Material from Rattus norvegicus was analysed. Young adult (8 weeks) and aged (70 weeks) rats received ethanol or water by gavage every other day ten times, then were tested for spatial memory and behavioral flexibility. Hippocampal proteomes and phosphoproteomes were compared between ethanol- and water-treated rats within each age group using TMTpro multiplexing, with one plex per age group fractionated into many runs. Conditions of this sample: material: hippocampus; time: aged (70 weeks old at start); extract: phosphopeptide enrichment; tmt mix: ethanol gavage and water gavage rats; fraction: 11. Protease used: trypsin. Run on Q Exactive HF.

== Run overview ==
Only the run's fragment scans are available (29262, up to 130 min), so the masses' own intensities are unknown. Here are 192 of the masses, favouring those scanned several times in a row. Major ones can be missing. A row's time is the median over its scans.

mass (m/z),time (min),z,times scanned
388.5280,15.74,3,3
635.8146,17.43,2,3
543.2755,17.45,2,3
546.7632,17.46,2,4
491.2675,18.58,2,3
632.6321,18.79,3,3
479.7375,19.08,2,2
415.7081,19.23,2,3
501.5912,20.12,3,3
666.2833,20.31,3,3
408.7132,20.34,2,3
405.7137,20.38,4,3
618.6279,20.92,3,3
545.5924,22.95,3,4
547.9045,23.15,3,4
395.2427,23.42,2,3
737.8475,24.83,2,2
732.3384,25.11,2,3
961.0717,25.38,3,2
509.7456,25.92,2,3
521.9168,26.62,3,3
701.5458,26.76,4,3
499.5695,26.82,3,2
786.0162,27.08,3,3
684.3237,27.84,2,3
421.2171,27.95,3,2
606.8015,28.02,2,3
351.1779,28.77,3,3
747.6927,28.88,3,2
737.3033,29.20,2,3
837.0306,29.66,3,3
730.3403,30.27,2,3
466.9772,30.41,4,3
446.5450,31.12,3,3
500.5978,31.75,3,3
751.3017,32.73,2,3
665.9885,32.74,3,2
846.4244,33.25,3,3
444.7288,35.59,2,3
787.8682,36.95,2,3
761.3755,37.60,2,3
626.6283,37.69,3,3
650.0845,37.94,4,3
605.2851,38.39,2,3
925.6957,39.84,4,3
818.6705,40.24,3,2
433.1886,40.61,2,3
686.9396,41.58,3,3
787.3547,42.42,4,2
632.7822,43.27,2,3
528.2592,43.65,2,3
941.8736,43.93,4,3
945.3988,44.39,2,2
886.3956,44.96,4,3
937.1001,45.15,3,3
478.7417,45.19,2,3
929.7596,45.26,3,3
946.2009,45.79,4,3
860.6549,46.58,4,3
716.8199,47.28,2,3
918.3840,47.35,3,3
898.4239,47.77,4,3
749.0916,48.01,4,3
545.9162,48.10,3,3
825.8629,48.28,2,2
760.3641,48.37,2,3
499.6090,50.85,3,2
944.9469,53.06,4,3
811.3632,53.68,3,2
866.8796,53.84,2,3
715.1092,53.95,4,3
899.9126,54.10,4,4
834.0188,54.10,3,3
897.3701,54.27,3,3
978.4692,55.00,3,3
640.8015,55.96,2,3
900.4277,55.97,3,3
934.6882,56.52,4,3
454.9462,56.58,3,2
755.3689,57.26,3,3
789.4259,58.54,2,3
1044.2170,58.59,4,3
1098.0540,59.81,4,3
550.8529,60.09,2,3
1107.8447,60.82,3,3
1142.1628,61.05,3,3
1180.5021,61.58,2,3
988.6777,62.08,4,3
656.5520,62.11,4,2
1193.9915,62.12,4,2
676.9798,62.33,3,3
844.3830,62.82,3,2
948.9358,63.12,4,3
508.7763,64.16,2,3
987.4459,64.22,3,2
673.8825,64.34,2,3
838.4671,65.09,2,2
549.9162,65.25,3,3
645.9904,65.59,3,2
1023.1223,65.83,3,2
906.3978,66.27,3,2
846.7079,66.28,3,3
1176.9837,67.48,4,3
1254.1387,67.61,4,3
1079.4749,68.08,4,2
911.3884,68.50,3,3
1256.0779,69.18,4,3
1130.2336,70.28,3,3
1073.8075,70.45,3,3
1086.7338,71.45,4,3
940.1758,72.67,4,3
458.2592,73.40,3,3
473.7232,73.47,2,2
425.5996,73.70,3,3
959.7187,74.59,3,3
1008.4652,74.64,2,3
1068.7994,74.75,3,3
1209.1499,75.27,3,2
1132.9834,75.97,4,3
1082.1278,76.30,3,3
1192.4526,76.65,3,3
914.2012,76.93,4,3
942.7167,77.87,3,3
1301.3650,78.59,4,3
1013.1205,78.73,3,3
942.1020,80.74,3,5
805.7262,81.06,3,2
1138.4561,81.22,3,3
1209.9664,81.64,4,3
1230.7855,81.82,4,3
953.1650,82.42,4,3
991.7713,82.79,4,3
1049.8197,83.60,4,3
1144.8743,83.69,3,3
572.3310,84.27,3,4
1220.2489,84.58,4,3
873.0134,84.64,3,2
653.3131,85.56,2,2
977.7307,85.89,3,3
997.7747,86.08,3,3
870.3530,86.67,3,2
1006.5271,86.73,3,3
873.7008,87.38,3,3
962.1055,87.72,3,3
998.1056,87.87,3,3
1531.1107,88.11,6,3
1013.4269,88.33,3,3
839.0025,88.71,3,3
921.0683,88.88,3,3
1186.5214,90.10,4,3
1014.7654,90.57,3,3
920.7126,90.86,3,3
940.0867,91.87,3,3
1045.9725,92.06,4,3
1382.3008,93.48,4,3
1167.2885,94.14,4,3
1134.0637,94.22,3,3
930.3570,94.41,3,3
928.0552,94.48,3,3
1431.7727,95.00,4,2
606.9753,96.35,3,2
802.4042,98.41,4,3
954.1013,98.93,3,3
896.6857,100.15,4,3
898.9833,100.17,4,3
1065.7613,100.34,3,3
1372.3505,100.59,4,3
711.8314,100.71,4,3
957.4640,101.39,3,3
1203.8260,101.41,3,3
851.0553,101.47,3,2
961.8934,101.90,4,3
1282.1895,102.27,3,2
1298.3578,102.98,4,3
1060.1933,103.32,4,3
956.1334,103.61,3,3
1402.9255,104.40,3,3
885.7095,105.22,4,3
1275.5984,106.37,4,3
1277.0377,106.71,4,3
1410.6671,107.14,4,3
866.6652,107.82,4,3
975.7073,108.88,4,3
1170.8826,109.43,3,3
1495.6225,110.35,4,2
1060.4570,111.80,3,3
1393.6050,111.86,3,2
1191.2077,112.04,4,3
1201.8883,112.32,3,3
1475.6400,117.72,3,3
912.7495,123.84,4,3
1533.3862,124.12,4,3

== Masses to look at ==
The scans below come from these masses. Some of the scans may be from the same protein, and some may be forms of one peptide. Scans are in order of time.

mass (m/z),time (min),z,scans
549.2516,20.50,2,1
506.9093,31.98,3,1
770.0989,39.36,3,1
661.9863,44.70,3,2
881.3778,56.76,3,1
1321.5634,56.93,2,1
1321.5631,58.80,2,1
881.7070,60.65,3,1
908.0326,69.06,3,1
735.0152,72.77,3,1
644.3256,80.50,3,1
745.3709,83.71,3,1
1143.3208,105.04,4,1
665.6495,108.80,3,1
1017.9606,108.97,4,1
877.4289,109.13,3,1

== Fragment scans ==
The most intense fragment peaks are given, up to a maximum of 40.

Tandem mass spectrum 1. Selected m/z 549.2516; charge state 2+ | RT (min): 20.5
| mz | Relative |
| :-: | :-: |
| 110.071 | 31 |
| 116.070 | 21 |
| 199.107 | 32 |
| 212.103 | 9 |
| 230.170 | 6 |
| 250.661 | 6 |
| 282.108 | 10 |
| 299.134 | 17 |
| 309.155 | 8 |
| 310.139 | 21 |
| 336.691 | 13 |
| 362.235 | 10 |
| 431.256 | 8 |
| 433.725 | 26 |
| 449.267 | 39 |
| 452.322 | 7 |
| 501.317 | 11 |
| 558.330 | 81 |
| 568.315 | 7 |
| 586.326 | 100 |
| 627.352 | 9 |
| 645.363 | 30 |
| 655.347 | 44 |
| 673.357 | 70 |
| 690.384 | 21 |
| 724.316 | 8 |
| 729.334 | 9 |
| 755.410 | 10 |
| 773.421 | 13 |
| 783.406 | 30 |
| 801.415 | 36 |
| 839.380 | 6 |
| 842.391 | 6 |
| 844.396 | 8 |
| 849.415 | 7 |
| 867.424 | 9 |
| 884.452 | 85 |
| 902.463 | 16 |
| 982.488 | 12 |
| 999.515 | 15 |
Shortlist: no confident match

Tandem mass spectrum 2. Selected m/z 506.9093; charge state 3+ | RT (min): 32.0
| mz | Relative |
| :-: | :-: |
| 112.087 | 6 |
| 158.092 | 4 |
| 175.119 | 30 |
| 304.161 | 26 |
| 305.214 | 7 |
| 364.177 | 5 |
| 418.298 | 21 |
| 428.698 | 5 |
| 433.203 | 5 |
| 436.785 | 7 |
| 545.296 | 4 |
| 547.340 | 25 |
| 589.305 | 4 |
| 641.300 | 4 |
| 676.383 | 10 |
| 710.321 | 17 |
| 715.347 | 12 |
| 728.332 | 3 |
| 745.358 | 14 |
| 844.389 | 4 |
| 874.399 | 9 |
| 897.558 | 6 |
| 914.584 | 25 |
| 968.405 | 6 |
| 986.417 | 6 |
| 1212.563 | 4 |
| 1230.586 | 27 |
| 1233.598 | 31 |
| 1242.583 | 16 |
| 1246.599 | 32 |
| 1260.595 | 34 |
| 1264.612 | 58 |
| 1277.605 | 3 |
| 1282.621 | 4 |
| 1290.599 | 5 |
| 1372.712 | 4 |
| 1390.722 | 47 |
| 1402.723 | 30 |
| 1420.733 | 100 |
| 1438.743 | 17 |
Shortlist:
* (+304.21)-LEESS(+79.97)REER | tentative, 55%
* (+304.21)-LEES(+79.97)SREER | tentative, 40%
These differ only in where the modification sits.
Source protein: Kinesin-like protein KIF21A (Kif21a, D3ZCG2)
Explained peaks for the first candidate: 112.087 -> imm R-NH3; 158.092 -> y1-NH3; 175.119 -> y1; 304.161 -> y2; 305.214 -> cleaved tag; 418.298 -> b1; 433.203 -> y3; 547.340 -> b2; 589.305 -> y4; 676.383 -> b3; 745.358 -> y6-H3PO4; 874.399 -> y7-H3PO4

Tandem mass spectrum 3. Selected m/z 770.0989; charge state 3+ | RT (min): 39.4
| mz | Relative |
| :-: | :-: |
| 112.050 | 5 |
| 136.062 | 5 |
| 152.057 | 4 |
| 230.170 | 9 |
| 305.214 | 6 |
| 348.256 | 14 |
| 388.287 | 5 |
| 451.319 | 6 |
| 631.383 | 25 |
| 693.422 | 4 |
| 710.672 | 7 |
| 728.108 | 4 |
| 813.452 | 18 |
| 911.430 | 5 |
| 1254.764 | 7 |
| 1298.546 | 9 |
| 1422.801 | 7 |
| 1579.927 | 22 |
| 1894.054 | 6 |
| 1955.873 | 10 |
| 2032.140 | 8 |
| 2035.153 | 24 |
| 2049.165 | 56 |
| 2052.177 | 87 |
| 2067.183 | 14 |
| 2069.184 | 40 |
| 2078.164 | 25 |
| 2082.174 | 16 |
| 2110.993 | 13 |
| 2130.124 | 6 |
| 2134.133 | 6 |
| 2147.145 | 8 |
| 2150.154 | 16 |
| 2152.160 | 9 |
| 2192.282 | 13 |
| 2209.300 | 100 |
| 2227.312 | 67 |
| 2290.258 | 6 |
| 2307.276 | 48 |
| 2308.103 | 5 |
Shortlist:
* (+304.21)-TRS(+79.97)PVEK(+304.21)ENQK(+304.21) | leaning, 75%
* (+304.21)-T(+79.97)RSPVEK(+304.21)ENQK(+304.21) | doubtful, 15%
These differ only in where the modification sits.
Source protein: Peptidyl-prolyl cis-trans isomerase G (Ppig, O55035)
Explained peaks for the first candidate: 305.214 -> cleaved tag; 451.319 -> y1; 631.383 -> b3-H3PO4; 693.422 -> y3; 1254.764 -> y5; 1579.927 -> y8

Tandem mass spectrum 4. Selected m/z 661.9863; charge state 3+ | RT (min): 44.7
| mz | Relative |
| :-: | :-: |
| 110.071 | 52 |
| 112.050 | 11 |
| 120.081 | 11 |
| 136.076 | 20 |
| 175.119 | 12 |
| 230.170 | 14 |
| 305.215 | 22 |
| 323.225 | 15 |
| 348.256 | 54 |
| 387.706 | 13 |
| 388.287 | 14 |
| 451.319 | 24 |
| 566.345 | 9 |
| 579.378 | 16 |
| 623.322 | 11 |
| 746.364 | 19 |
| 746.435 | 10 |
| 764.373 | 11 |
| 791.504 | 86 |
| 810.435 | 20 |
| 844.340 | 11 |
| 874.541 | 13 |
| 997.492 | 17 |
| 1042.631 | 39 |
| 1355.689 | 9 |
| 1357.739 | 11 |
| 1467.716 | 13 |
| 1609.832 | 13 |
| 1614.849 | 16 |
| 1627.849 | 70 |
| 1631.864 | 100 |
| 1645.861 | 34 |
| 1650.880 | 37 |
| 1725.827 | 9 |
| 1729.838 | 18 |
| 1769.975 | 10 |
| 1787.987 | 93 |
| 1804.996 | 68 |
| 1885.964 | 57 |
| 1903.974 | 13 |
Shortlist:
* (+304.21)-GS(+79.97)GEEPAT(+79.97)PSRK(+304.21) | fairly confident, 90%
Source protein: Ran GTPase-activating protein 1 (Rangap1, A0A0G2K5R3)
Explained peaks: 305.215 -> cleaved tag; 451.319 -> y1; 746.364 -> b5-H3PO4; 791.504 -> y4; 844.340 -> b5; 874.541 -> y5-H3PO4; 1042.631 -> y7-H3PO4; 1357.739 -> y10-H3PO4

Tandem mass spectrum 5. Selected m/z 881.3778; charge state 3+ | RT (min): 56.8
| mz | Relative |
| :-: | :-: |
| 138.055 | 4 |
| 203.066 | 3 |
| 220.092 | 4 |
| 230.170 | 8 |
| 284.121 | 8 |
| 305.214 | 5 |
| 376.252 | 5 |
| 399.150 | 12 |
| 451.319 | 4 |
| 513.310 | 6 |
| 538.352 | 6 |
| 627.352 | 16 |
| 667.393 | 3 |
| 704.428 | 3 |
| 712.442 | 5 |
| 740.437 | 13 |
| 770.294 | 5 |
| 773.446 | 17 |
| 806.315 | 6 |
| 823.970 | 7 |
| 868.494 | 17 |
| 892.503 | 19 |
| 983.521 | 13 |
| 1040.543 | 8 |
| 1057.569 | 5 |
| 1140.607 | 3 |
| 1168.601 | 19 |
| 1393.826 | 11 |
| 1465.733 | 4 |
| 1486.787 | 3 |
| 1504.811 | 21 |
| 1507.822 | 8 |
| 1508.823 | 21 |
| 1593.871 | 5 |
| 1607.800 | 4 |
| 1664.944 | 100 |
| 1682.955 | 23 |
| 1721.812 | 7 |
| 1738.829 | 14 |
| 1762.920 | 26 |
Shortlist:
* (+304.21)-AHNLQDGQIS(+79.97)DTGDPGEDSTSN | leaning, 80%
* (+304.21)-AHNLQDGQISDT(+79.97)GDPGEDSTSN | doubtful, 20%
These differ only in where the modification sits.
Source protein: Kinesin-like protein KIF21A (Kif21a, D3ZCG2)
Explained peaks for the first candidate: 203.066 -> y2-NH3; 220.092 -> y2; 305.214 -> cleaved tag; 376.252 -> b1; 399.150 -> internal DPGE; 513.310 -> b2; 627.352 -> b3; 712.442 -> a4; 740.437 -> b4; 806.315 -> y8; 868.494 -> b5; 983.521 -> b6; 1040.543 -> b7; 1140.607 -> a8; 1168.601 -> b8; 1465.733 -> b11-H3PO4; 1738.829 -> b14-H3PO4

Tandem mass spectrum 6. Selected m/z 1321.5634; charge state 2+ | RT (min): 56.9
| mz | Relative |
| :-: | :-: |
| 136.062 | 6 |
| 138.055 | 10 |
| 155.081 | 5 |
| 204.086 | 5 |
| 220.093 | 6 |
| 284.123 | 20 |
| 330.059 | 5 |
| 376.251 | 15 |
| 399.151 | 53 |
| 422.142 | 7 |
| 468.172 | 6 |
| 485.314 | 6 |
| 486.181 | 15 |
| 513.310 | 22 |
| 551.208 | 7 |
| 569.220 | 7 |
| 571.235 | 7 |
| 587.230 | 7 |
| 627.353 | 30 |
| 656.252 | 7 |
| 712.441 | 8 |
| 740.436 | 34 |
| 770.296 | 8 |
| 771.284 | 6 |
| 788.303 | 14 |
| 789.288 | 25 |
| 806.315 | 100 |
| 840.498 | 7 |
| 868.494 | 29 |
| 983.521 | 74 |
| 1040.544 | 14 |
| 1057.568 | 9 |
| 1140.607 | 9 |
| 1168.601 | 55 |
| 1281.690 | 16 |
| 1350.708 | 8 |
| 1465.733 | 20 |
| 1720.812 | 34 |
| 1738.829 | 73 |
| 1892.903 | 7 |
Shortlist:
* (+304.21)-AHNLQDGQIS(+79.97)DTGDPGEDSTSN | fairly confident, 90%
* (+304.21)-AHNLQDGQISDT(+79.97)GDPGEDSTSN | doubtful, 10%
These differ only in where the modification sits.
Source protein: Kinesin-like protein KIF21A (Kif21a, D3ZCG2)
Explained peaks for the first candidate: 155.081 -> internal PG; 220.093 -> y2; 284.123 -> internal PGE; 376.251 -> b1; 399.151 -> internal DPGE; 485.314 -> a2; 486.181 -> internal PGEDS; 513.310 -> b2; 587.230 -> internal PGEDST; 627.353 -> b3; 712.441 -> a4; 740.436 -> b4; 788.303 -> y8-H2O; 789.288 -> y8-NH3; 806.315 -> y8; 840.498 -> a5; 868.494 -> b5; 983.521 -> b6; 1040.544 -> b7; 1140.607 -> a8; 1168.601 -> b8; 1281.690 -> b9; 1350.708 -> b10-H3PO4; 1465.733 -> b11-H3PO4; 1738.829 -> b14-H3PO4; 1892.903 -> b16-H3PO4

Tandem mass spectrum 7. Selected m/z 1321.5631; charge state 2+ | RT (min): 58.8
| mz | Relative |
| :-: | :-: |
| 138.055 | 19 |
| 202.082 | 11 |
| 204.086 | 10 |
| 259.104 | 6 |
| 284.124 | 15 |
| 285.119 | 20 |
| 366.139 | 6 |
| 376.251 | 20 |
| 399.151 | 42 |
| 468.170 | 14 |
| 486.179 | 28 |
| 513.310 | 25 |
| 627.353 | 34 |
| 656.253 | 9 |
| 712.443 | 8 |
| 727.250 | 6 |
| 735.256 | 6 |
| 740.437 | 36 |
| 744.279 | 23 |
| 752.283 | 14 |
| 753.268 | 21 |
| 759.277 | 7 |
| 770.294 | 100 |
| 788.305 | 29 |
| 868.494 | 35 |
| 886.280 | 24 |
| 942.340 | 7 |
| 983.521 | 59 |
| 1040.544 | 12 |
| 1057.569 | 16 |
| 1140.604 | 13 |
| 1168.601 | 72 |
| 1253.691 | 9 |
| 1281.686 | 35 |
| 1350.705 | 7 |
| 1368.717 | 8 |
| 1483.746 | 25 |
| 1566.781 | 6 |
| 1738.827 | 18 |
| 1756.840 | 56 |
The same precursor as scan 6, but 2 min later. A modification may sit on another residue here, which would move the fragments between the two sites. The peaks in common include that scan's b2, b3, b4, b5, b6, b7, b8 and b9.
Shortlist:
* (+304.21)-AHNLQDGQISDTGDPGEDSTS(+79.97)N | tentative, 60%
* (+304.21)-AHNLQDGQISDTGDPGEDS(+79.97)TSN | doubtful, 30%
* (+304.21)-AHNLQDGQISDTGDPGEDST(+79.97)SN | doubtful, 10%
These differ only in where the modification sits.
Source protein: Kinesin-like protein KIF21A (Kif21a, D3ZCG2)
Explained peaks for the first candidate: 202.082 -> y2-H3PO4; 284.124 -> internal PGE; 376.251 -> b1; 399.151 -> internal DPGE; 486.179 -> internal PGEDS; 513.310 -> b2; 627.353 -> b3; 712.443 -> a4; 740.437 -> b4; 788.305 -> y8-H3PO4; 868.494 -> b5; 886.280 -> y8; 983.521 -> b6; 1040.544 -> b7; 1140.604 -> a8; 1168.601 -> b8; 1253.691 -> a9; 1281.686 -> b9; 1350.705 -> b10-H2O; 1368.717 -> b10; 1483.746 -> b11; 1566.781 -> b12-H2O; 1738.827 -> b14-H2O; 1756.840 -> b14

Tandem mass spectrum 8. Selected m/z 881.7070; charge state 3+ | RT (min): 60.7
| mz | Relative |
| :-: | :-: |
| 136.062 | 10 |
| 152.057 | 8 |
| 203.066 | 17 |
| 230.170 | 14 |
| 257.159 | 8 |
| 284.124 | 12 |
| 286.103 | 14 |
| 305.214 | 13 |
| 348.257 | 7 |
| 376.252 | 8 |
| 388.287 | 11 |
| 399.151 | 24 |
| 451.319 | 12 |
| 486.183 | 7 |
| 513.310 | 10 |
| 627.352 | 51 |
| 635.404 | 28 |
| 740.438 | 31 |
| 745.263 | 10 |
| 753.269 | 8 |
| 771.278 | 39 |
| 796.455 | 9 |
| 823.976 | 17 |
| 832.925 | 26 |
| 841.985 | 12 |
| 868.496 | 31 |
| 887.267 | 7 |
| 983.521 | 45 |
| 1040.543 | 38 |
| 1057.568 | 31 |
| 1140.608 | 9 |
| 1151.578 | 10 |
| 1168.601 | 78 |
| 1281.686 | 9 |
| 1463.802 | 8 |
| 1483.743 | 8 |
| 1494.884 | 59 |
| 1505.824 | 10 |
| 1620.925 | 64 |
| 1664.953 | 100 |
Shortlist:
* (+304.21)-AHNLQDGQISDTGDPGEDS(+79.97)TSN isolated at M+1 | tentative, 45%
* (+304.21)-AHNLQDGQISDTGDPGEDST(+79.97)SN isolated at M+1 | doubtful, 20%
* (+304.21)-AHNLQDGQISDT(+79.97)GDPGEDSTSN(+0.98) | doubtful, 15%
* (+304.21)-AHNLQDGQISDT(+79.97)GDPGEDSTSN isolated at M+1 | doubtful, 5%
Source protein: Kinesin-like protein KIF21A (Kif21a, D3ZCG2)
Explained peaks for the first candidate: 203.066 -> y2-NH3; 257.159 -> b2(2+); 284.124 -> internal PGE; 305.214 -> cleaved tag; 348.257 -> a1; 376.252 -> b1; 399.151 -> internal DPGE; 513.310 -> b2; 627.352 -> b3; 740.438 -> b4; 868.496 -> b5; 983.521 -> b6; 1040.543 -> b7; 1140.608 -> a8; 1151.578 -> b8-NH3; 1168.601 -> b8; 1281.686 -> b9; 1483.743 -> b11

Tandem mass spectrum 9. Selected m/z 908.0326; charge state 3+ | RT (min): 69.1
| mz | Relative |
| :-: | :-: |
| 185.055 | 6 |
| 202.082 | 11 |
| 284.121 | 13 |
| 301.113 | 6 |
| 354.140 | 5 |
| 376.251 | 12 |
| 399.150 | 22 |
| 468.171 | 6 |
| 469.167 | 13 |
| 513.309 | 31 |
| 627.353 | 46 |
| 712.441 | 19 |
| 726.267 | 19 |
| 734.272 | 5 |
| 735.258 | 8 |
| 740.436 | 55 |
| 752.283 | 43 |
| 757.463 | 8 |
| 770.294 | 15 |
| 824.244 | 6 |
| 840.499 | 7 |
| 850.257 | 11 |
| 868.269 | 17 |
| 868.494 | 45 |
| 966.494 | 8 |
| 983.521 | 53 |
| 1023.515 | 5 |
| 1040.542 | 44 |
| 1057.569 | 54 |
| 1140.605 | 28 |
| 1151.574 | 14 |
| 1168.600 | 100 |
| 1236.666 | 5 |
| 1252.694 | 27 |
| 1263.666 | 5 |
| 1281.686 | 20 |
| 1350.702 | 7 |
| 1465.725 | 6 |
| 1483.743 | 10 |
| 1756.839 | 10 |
Compared with scan 6, this peptide measures about 79.96 Da heavier. Recurring here: scan 6's b2, b3, b4, b5, b6, b7, b8 and b9.
Shortlist:
* (+304.21)-AHNLQDGQISDTGDPGEDS(+79.97)TS(+79.97)N | tentative, 55%
* (+304.21)-AHNLQDGQISDTGDPGEDST(+79.97)S(+79.97)N | doubtful, 20%
* (+304.21)-AHNLQDGQISDTGDPGEDS(+79.97)T(+79.97)SN | doubtful, 15%
These differ only in where the modification sits.
Source protein: Kinesin-like protein KIF21A (Kif21a, D3ZCG2)
Explained peaks for the first candidate: 202.082 -> y2-H3PO4; 284.121 -> internal PGE; 301.113 -> internal QDG; 376.251 -> b1; 399.150 -> internal DPGE; 513.309 -> b2; 627.353 -> b3; 712.441 -> a4; 740.436 -> b4; 840.499 -> a5; 868.269 -> y8-H3PO4; 868.494 -> b5; 966.494 -> b6-NH3; 983.521 -> b6; 1023.515 -> b7-NH3; 1040.542 -> b7; 1140.605 -> a8; 1151.574 -> b8-NH3; 1168.600 -> b8; 1263.666 -> b9-H2O; 1281.686 -> b9; 1350.702 -> b10-H2O; 1465.725 -> b11-H2O; 1483.743 -> b11; 1756.839 -> b14

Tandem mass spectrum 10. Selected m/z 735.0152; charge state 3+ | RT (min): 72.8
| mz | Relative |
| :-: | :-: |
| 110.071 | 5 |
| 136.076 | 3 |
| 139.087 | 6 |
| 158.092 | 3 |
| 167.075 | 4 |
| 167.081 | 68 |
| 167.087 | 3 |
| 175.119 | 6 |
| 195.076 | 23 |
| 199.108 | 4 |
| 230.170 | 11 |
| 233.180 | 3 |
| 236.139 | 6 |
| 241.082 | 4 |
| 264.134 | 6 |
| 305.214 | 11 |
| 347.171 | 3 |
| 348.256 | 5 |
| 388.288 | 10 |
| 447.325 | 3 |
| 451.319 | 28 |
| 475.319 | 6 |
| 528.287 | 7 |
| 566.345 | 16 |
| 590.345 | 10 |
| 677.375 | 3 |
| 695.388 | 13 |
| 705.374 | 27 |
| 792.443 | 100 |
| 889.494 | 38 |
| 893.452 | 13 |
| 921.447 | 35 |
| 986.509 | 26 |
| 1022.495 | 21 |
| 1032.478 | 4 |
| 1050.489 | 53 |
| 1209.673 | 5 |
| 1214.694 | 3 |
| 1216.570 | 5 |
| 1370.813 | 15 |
Shortlist:
* (+304.21)-GLDDSEEPS(+79.97)PPEDK(+304.21) | confident, 99%
Source protein: Serine/threonine-protein kinase (Prkd3, D4A229)
Explained peaks: 305.214 -> cleaved tag; 447.325 -> a2; 451.319 -> y1; 475.319 -> b2; 528.287 -> y7-H3PO4(2+); 566.345 -> y2; 590.345 -> b3; 677.375 -> y3-H2O; 695.388 -> y3; 705.374 -> b4; 792.443 -> y4; 889.494 -> y5; 893.452 -> a6; 921.447 -> b6; 1022.495 -> a7; 1032.478 -> b7-H2O; 1050.489 -> b7; 1216.570 -> b9-H3PO4

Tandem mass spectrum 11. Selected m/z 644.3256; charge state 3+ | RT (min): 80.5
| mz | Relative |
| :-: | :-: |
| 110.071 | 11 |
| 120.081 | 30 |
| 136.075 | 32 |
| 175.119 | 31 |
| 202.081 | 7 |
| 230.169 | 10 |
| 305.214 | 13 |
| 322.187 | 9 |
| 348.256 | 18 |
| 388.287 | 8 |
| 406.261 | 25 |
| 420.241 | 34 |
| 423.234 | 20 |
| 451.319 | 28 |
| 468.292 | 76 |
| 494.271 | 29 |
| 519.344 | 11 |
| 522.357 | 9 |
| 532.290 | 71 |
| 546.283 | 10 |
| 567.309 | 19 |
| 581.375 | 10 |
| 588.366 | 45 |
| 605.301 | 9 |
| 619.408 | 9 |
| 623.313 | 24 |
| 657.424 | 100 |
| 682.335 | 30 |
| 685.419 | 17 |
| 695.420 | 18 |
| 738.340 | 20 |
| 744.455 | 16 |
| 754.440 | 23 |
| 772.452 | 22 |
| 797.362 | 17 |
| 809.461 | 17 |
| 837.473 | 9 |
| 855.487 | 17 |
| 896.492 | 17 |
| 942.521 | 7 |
Shortlist:
* (+304.21)-TIS(+79.97)PSTSNNIPLM(+15.99)R | confident, 98%
Source protein: Serine/threonine-protein kinase (Prkd3, D4A229)
Explained peaks: 175.119 -> y1; 305.214 -> cleaved tag; 406.261 -> b1; 468.292 -> y4-CH4SO; 519.344 -> b2; 532.290 -> y4; 581.375 -> y5-CH4SO; 588.366 -> b3-H3PO4; 623.313 -> y11(2+); 685.419 -> b4-H3PO4; 695.420 -> y6-CH4SO; 772.452 -> b5-H3PO4; 809.461 -> y7-CH4SO; 896.492 -> y8-CH4SO

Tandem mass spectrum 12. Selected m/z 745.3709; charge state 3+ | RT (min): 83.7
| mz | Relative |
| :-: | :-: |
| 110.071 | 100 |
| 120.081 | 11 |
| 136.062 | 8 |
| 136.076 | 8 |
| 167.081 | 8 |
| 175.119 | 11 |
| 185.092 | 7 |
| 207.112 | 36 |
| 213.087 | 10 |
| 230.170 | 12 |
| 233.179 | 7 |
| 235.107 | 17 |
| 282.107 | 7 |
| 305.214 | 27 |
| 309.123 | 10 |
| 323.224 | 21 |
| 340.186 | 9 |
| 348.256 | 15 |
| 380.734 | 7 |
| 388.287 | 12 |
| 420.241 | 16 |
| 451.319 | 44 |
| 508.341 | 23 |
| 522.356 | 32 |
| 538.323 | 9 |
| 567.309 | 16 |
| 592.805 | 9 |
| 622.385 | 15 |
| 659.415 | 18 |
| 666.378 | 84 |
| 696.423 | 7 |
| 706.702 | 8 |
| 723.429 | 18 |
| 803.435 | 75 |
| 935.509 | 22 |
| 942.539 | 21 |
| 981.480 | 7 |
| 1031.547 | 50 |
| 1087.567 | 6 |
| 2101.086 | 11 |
Shortlist:
* (+304.21)-DFVHLDTS(+79.97)PDTNGK(+304.21) | fairly confident, 90%
* (+304.21)-DFVHLDT(+79.97)SPDTNGK(+304.21) | doubtful, 5%
These differ only in where the modification sits.
Source protein: Interferon regulatory factor 3 (Irf3, F7EXX5)
Explained peaks for the first candidate: 110.071 -> imm H; 120.081 -> imm F; 185.092 -> internal PD-CO; 213.087 -> internal PD; 305.214 -> cleaved tag; 420.241 -> b1; 451.319 -> y1; 508.341 -> y2; 567.309 -> b2; 622.385 -> y3; 666.378 -> b3; 723.429 -> y4; 803.435 -> b4; 935.509 -> y6; 1031.547 -> b6

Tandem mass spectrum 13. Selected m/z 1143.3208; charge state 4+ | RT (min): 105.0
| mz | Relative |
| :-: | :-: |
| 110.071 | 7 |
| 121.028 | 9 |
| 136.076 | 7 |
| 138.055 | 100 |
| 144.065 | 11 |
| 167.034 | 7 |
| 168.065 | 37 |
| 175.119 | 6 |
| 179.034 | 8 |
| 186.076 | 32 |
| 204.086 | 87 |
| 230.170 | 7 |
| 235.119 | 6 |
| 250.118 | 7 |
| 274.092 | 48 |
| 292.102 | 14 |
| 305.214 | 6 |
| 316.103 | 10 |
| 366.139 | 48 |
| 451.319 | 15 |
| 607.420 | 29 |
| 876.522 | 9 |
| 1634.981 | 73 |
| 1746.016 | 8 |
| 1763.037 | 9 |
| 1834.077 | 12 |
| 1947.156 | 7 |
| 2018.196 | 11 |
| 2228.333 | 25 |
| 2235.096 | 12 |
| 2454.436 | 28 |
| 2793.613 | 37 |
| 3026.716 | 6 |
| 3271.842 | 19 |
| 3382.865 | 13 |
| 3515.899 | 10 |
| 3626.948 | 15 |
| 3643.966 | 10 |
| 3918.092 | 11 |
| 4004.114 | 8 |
Shortlist:
* (+42.01)-MES(+79.97)PSC(+57.02)IQDEPFPHPLEPEPIALAQPGATK(+304.21)PGDK(+304.21)R | tentative, 60%
* (+42.01)-MESPS(+79.97)C(+57.02)IQDEPFPHPLEPEPIALAQPGATK(+304.21)PGDK(+304.21)R | doubtful, 30%
These differ only in where the modification sits.
Source protein: TBC1 domain family member 4 (Tbc1d4, D3ZGN0)
Explained peaks for the first candidate: 110.071 -> imm H; 175.119 -> y1; 235.119 -> internal PH; 305.214 -> cleaved tag; 607.420 -> y2; 876.522 -> y5; 1634.981 -> y10; 1746.016 -> y11-NH3; 1763.037 -> y11; 1834.077 -> y12; 1947.156 -> y13; 2018.196 -> y14; 2228.333 -> y16; 2454.436 -> y18; 2793.613 -> y21; 3271.842 -> y25; 3382.865 -> y26-H2O; 3515.899 -> y27; 3626.948 -> y28-NH3; 3643.966 -> y28; 4004.114 -> y31

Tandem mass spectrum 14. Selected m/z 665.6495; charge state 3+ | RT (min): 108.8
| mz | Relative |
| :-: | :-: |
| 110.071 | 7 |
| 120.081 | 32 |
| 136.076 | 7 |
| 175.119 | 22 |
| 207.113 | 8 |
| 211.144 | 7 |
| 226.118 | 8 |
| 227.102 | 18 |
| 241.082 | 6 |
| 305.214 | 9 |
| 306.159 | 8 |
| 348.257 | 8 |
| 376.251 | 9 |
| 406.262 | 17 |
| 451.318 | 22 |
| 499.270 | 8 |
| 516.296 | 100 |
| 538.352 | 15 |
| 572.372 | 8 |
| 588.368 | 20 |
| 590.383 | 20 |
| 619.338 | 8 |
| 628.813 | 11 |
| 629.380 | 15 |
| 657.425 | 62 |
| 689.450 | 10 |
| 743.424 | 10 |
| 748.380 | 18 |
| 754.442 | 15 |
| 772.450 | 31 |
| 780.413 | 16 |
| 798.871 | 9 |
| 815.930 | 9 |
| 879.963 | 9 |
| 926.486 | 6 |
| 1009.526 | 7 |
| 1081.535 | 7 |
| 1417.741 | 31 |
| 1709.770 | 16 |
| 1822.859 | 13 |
Shortlist:
* (+304.21)-TIS(+79.97)PSTS(+79.97)NNIPLMR | leaning, 80%
* (+304.21)-TISPS(+79.97)TS(+79.97)NNIPLMR | doubtful, 5%
* (+304.21)-TIS(+79.97)PST(+79.97)SNNIPLMR | doubtful, 5%
These differ only in where the modification sits.
Source protein: Serine/threonine-protein kinase (Prkd3, D4A229)
Explained peaks for the first candidate: 175.119 -> y1; 305.214 -> cleaved tag; 306.159 -> y2; 406.262 -> b1; 499.270 -> y4-NH3; 516.296 -> y4; 588.368 -> b3-H3PO4; 629.380 -> y5; 743.424 -> y6; 772.450 -> b5-H3PO4; 926.486 -> y8-H3PO4

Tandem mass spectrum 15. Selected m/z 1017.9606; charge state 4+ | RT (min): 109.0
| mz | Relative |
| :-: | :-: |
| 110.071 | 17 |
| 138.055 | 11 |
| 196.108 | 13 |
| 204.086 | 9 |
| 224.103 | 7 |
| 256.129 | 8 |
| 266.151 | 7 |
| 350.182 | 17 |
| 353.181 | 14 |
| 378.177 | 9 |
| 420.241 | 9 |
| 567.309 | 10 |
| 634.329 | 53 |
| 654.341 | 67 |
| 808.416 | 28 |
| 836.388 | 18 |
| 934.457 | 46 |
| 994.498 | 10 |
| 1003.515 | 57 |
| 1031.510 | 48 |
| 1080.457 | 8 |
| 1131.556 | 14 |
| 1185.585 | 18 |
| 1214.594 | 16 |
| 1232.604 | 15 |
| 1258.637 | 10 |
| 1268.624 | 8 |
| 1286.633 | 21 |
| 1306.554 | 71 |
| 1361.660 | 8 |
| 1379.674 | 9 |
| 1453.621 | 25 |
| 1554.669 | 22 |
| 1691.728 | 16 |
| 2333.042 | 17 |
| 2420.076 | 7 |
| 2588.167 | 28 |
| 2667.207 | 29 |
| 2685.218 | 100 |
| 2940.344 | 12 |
Shortlist:
* (+304.21)-DFSPGGS(+79.97)PPGTPPASPLSSAWHTFPEEDSDSPQFR | confident, 99%
Source protein: TBC1 domain family member 4 (Tbc1d4, D3ZGN0)
Explained peaks: 110.071 -> imm H; 256.129 -> internal PGT; 266.151 -> internal PPA; 353.181 -> internal PPGT; 420.241 -> b1; 567.309 -> b2; 634.329 -> y5; 654.341 -> b3; 808.416 -> b5; 836.388 -> y7; 934.457 -> b7-H3PO4; 1031.510 -> b8-H3PO4; 1080.457 -> y9; 1185.585 -> b10-H3PO4; 1286.633 -> b11-H3PO4; 1306.554 -> y11; 1453.621 -> y12; 1554.669 -> y13; 1691.728 -> y14; 2333.042 -> y20; 2420.076 -> y21; 2588.167 -> y23; 2667.207 -> y24-H2O; 2685.218 -> y24; 2940.344 -> y27

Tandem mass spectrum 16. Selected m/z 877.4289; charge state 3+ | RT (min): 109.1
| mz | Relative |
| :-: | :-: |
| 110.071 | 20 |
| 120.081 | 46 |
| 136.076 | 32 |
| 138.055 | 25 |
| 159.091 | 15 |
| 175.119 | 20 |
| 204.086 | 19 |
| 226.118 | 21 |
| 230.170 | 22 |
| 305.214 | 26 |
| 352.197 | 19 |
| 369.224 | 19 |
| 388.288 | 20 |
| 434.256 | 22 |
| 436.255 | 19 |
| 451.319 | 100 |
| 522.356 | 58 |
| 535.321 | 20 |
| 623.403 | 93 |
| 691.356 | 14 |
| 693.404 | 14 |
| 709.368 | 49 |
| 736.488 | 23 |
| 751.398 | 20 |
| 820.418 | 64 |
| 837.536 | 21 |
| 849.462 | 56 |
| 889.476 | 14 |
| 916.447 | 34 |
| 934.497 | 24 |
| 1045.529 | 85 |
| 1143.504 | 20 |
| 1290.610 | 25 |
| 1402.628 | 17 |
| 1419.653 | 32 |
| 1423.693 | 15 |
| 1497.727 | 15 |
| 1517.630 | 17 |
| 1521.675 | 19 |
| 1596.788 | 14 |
Shortlist:
* (+304.21)-MVSES(+79.97)PQMNEFETLTAK(+304.21) | confident, 99%
Source protein: Kinesin-like protein KIF21A (Kif21a, D3ZCG2)
Explained peaks: 120.081 -> imm F; 226.118 -> internal PQ; 305.214 -> cleaved tag; 436.255 -> b1; 451.319 -> y1; 522.356 -> y2; 535.321 -> b2; 623.403 -> y3; 736.488 -> y4; 751.398 -> b4; 820.418 -> b5-H3PO4; 837.536 -> y5; 1045.529 -> b7-H3PO4; 1143.504 -> b7; 1290.610 -> b9-H3PO4; 1419.653 -> b10-H3PO4; 1517.630 -> b10

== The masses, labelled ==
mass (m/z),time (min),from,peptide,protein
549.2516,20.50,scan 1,unknown,-
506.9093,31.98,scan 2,(+304.21)-LEESS(+79.97)REER (site uncertain),Kif21a
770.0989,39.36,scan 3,(+304.21)-TRS(+79.97)PVEK(+304.21)ENQK(+304.21) (site uncertain),Ppig
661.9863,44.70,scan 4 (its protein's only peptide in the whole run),(+304.21)-GS(+79.97)GEEPAT(+79.97)PSRK(+304.21),Rangap1 (rests on one peptide)
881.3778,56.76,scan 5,(+304.21)-AHNLQDGQIS(+79.97)DTGDPGEDSTSN (site uncertain),Kif21a
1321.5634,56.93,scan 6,(+304.21)-AHNLQDGQIS(+79.97)DTGDPGEDSTSN (site uncertain),Kif21a
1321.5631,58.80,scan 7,(+304.21)-AHNLQDGQISDTGDPGEDSTS(+79.97)N (site uncertain),Kif21a
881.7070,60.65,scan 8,(+304.21)-AHNLQDGQISDTGDPGEDS(+79.97)TSN isolated at M+1 (modification uncertain),Kif21a
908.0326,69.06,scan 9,(+304.21)-AHNLQDGQISDTGDPGEDS(+79.97)TS(+79.97)N (site uncertain),Kif21a
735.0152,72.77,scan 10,(+304.21)-GLDDSEEPS(+79.97)PPEDK(+304.21),Prkd3
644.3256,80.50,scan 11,(+304.21)-TIS(+79.97)PSTSNNIPLM(+15.99)R,Prkd3
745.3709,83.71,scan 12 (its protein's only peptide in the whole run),(+304.21)-DFVHLDTS(+79.97)PDTNGK(+304.21) (site uncertain),Irf3 (rests on one peptide)
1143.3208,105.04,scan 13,(+42.01)-MES(+79.97)PSC(+57.02)IQDEPFPHPLEPEPIALAQPGATK(+304.21)PGDK(+304.21)R (site uncertain),Tbc1d4
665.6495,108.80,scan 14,(+304.21)-TIS(+79.97)PSTS(+79.97)NNIPLMR (site uncertain),Prkd3
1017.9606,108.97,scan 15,(+304.21)-DFSPGGS(+79.97)PPGTPPASPLSSAWHTFPEEDSDSPQFR,Tbc1d4
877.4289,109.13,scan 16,(+304.21)-MVSES(+79.97)PQMNEFETLTAK(+304.21),Kif21a

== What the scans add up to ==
- Scans 2, 5, 6, 7, 8, 9 and 16: 3 peptides of Kinesin-like protein KIF21A (Kif21a, D3ZCG2). These scans cover residues 253-269, 562-570 and 1651-1672 of its 1672 residues.
- Scans 10, 11 and 14: 2 peptides of Serine/threonine-protein kinase (Prkd3, D4A229). These scans cover residues 356-369 and 389-402 of its 890 residues.
- Scans 13 and 15: 2 peptides of TBC1 domain family member 4 (Tbc1d4, D3ZGN0). These scans cover residues 1-35 and 612-646 of its 1308 residues.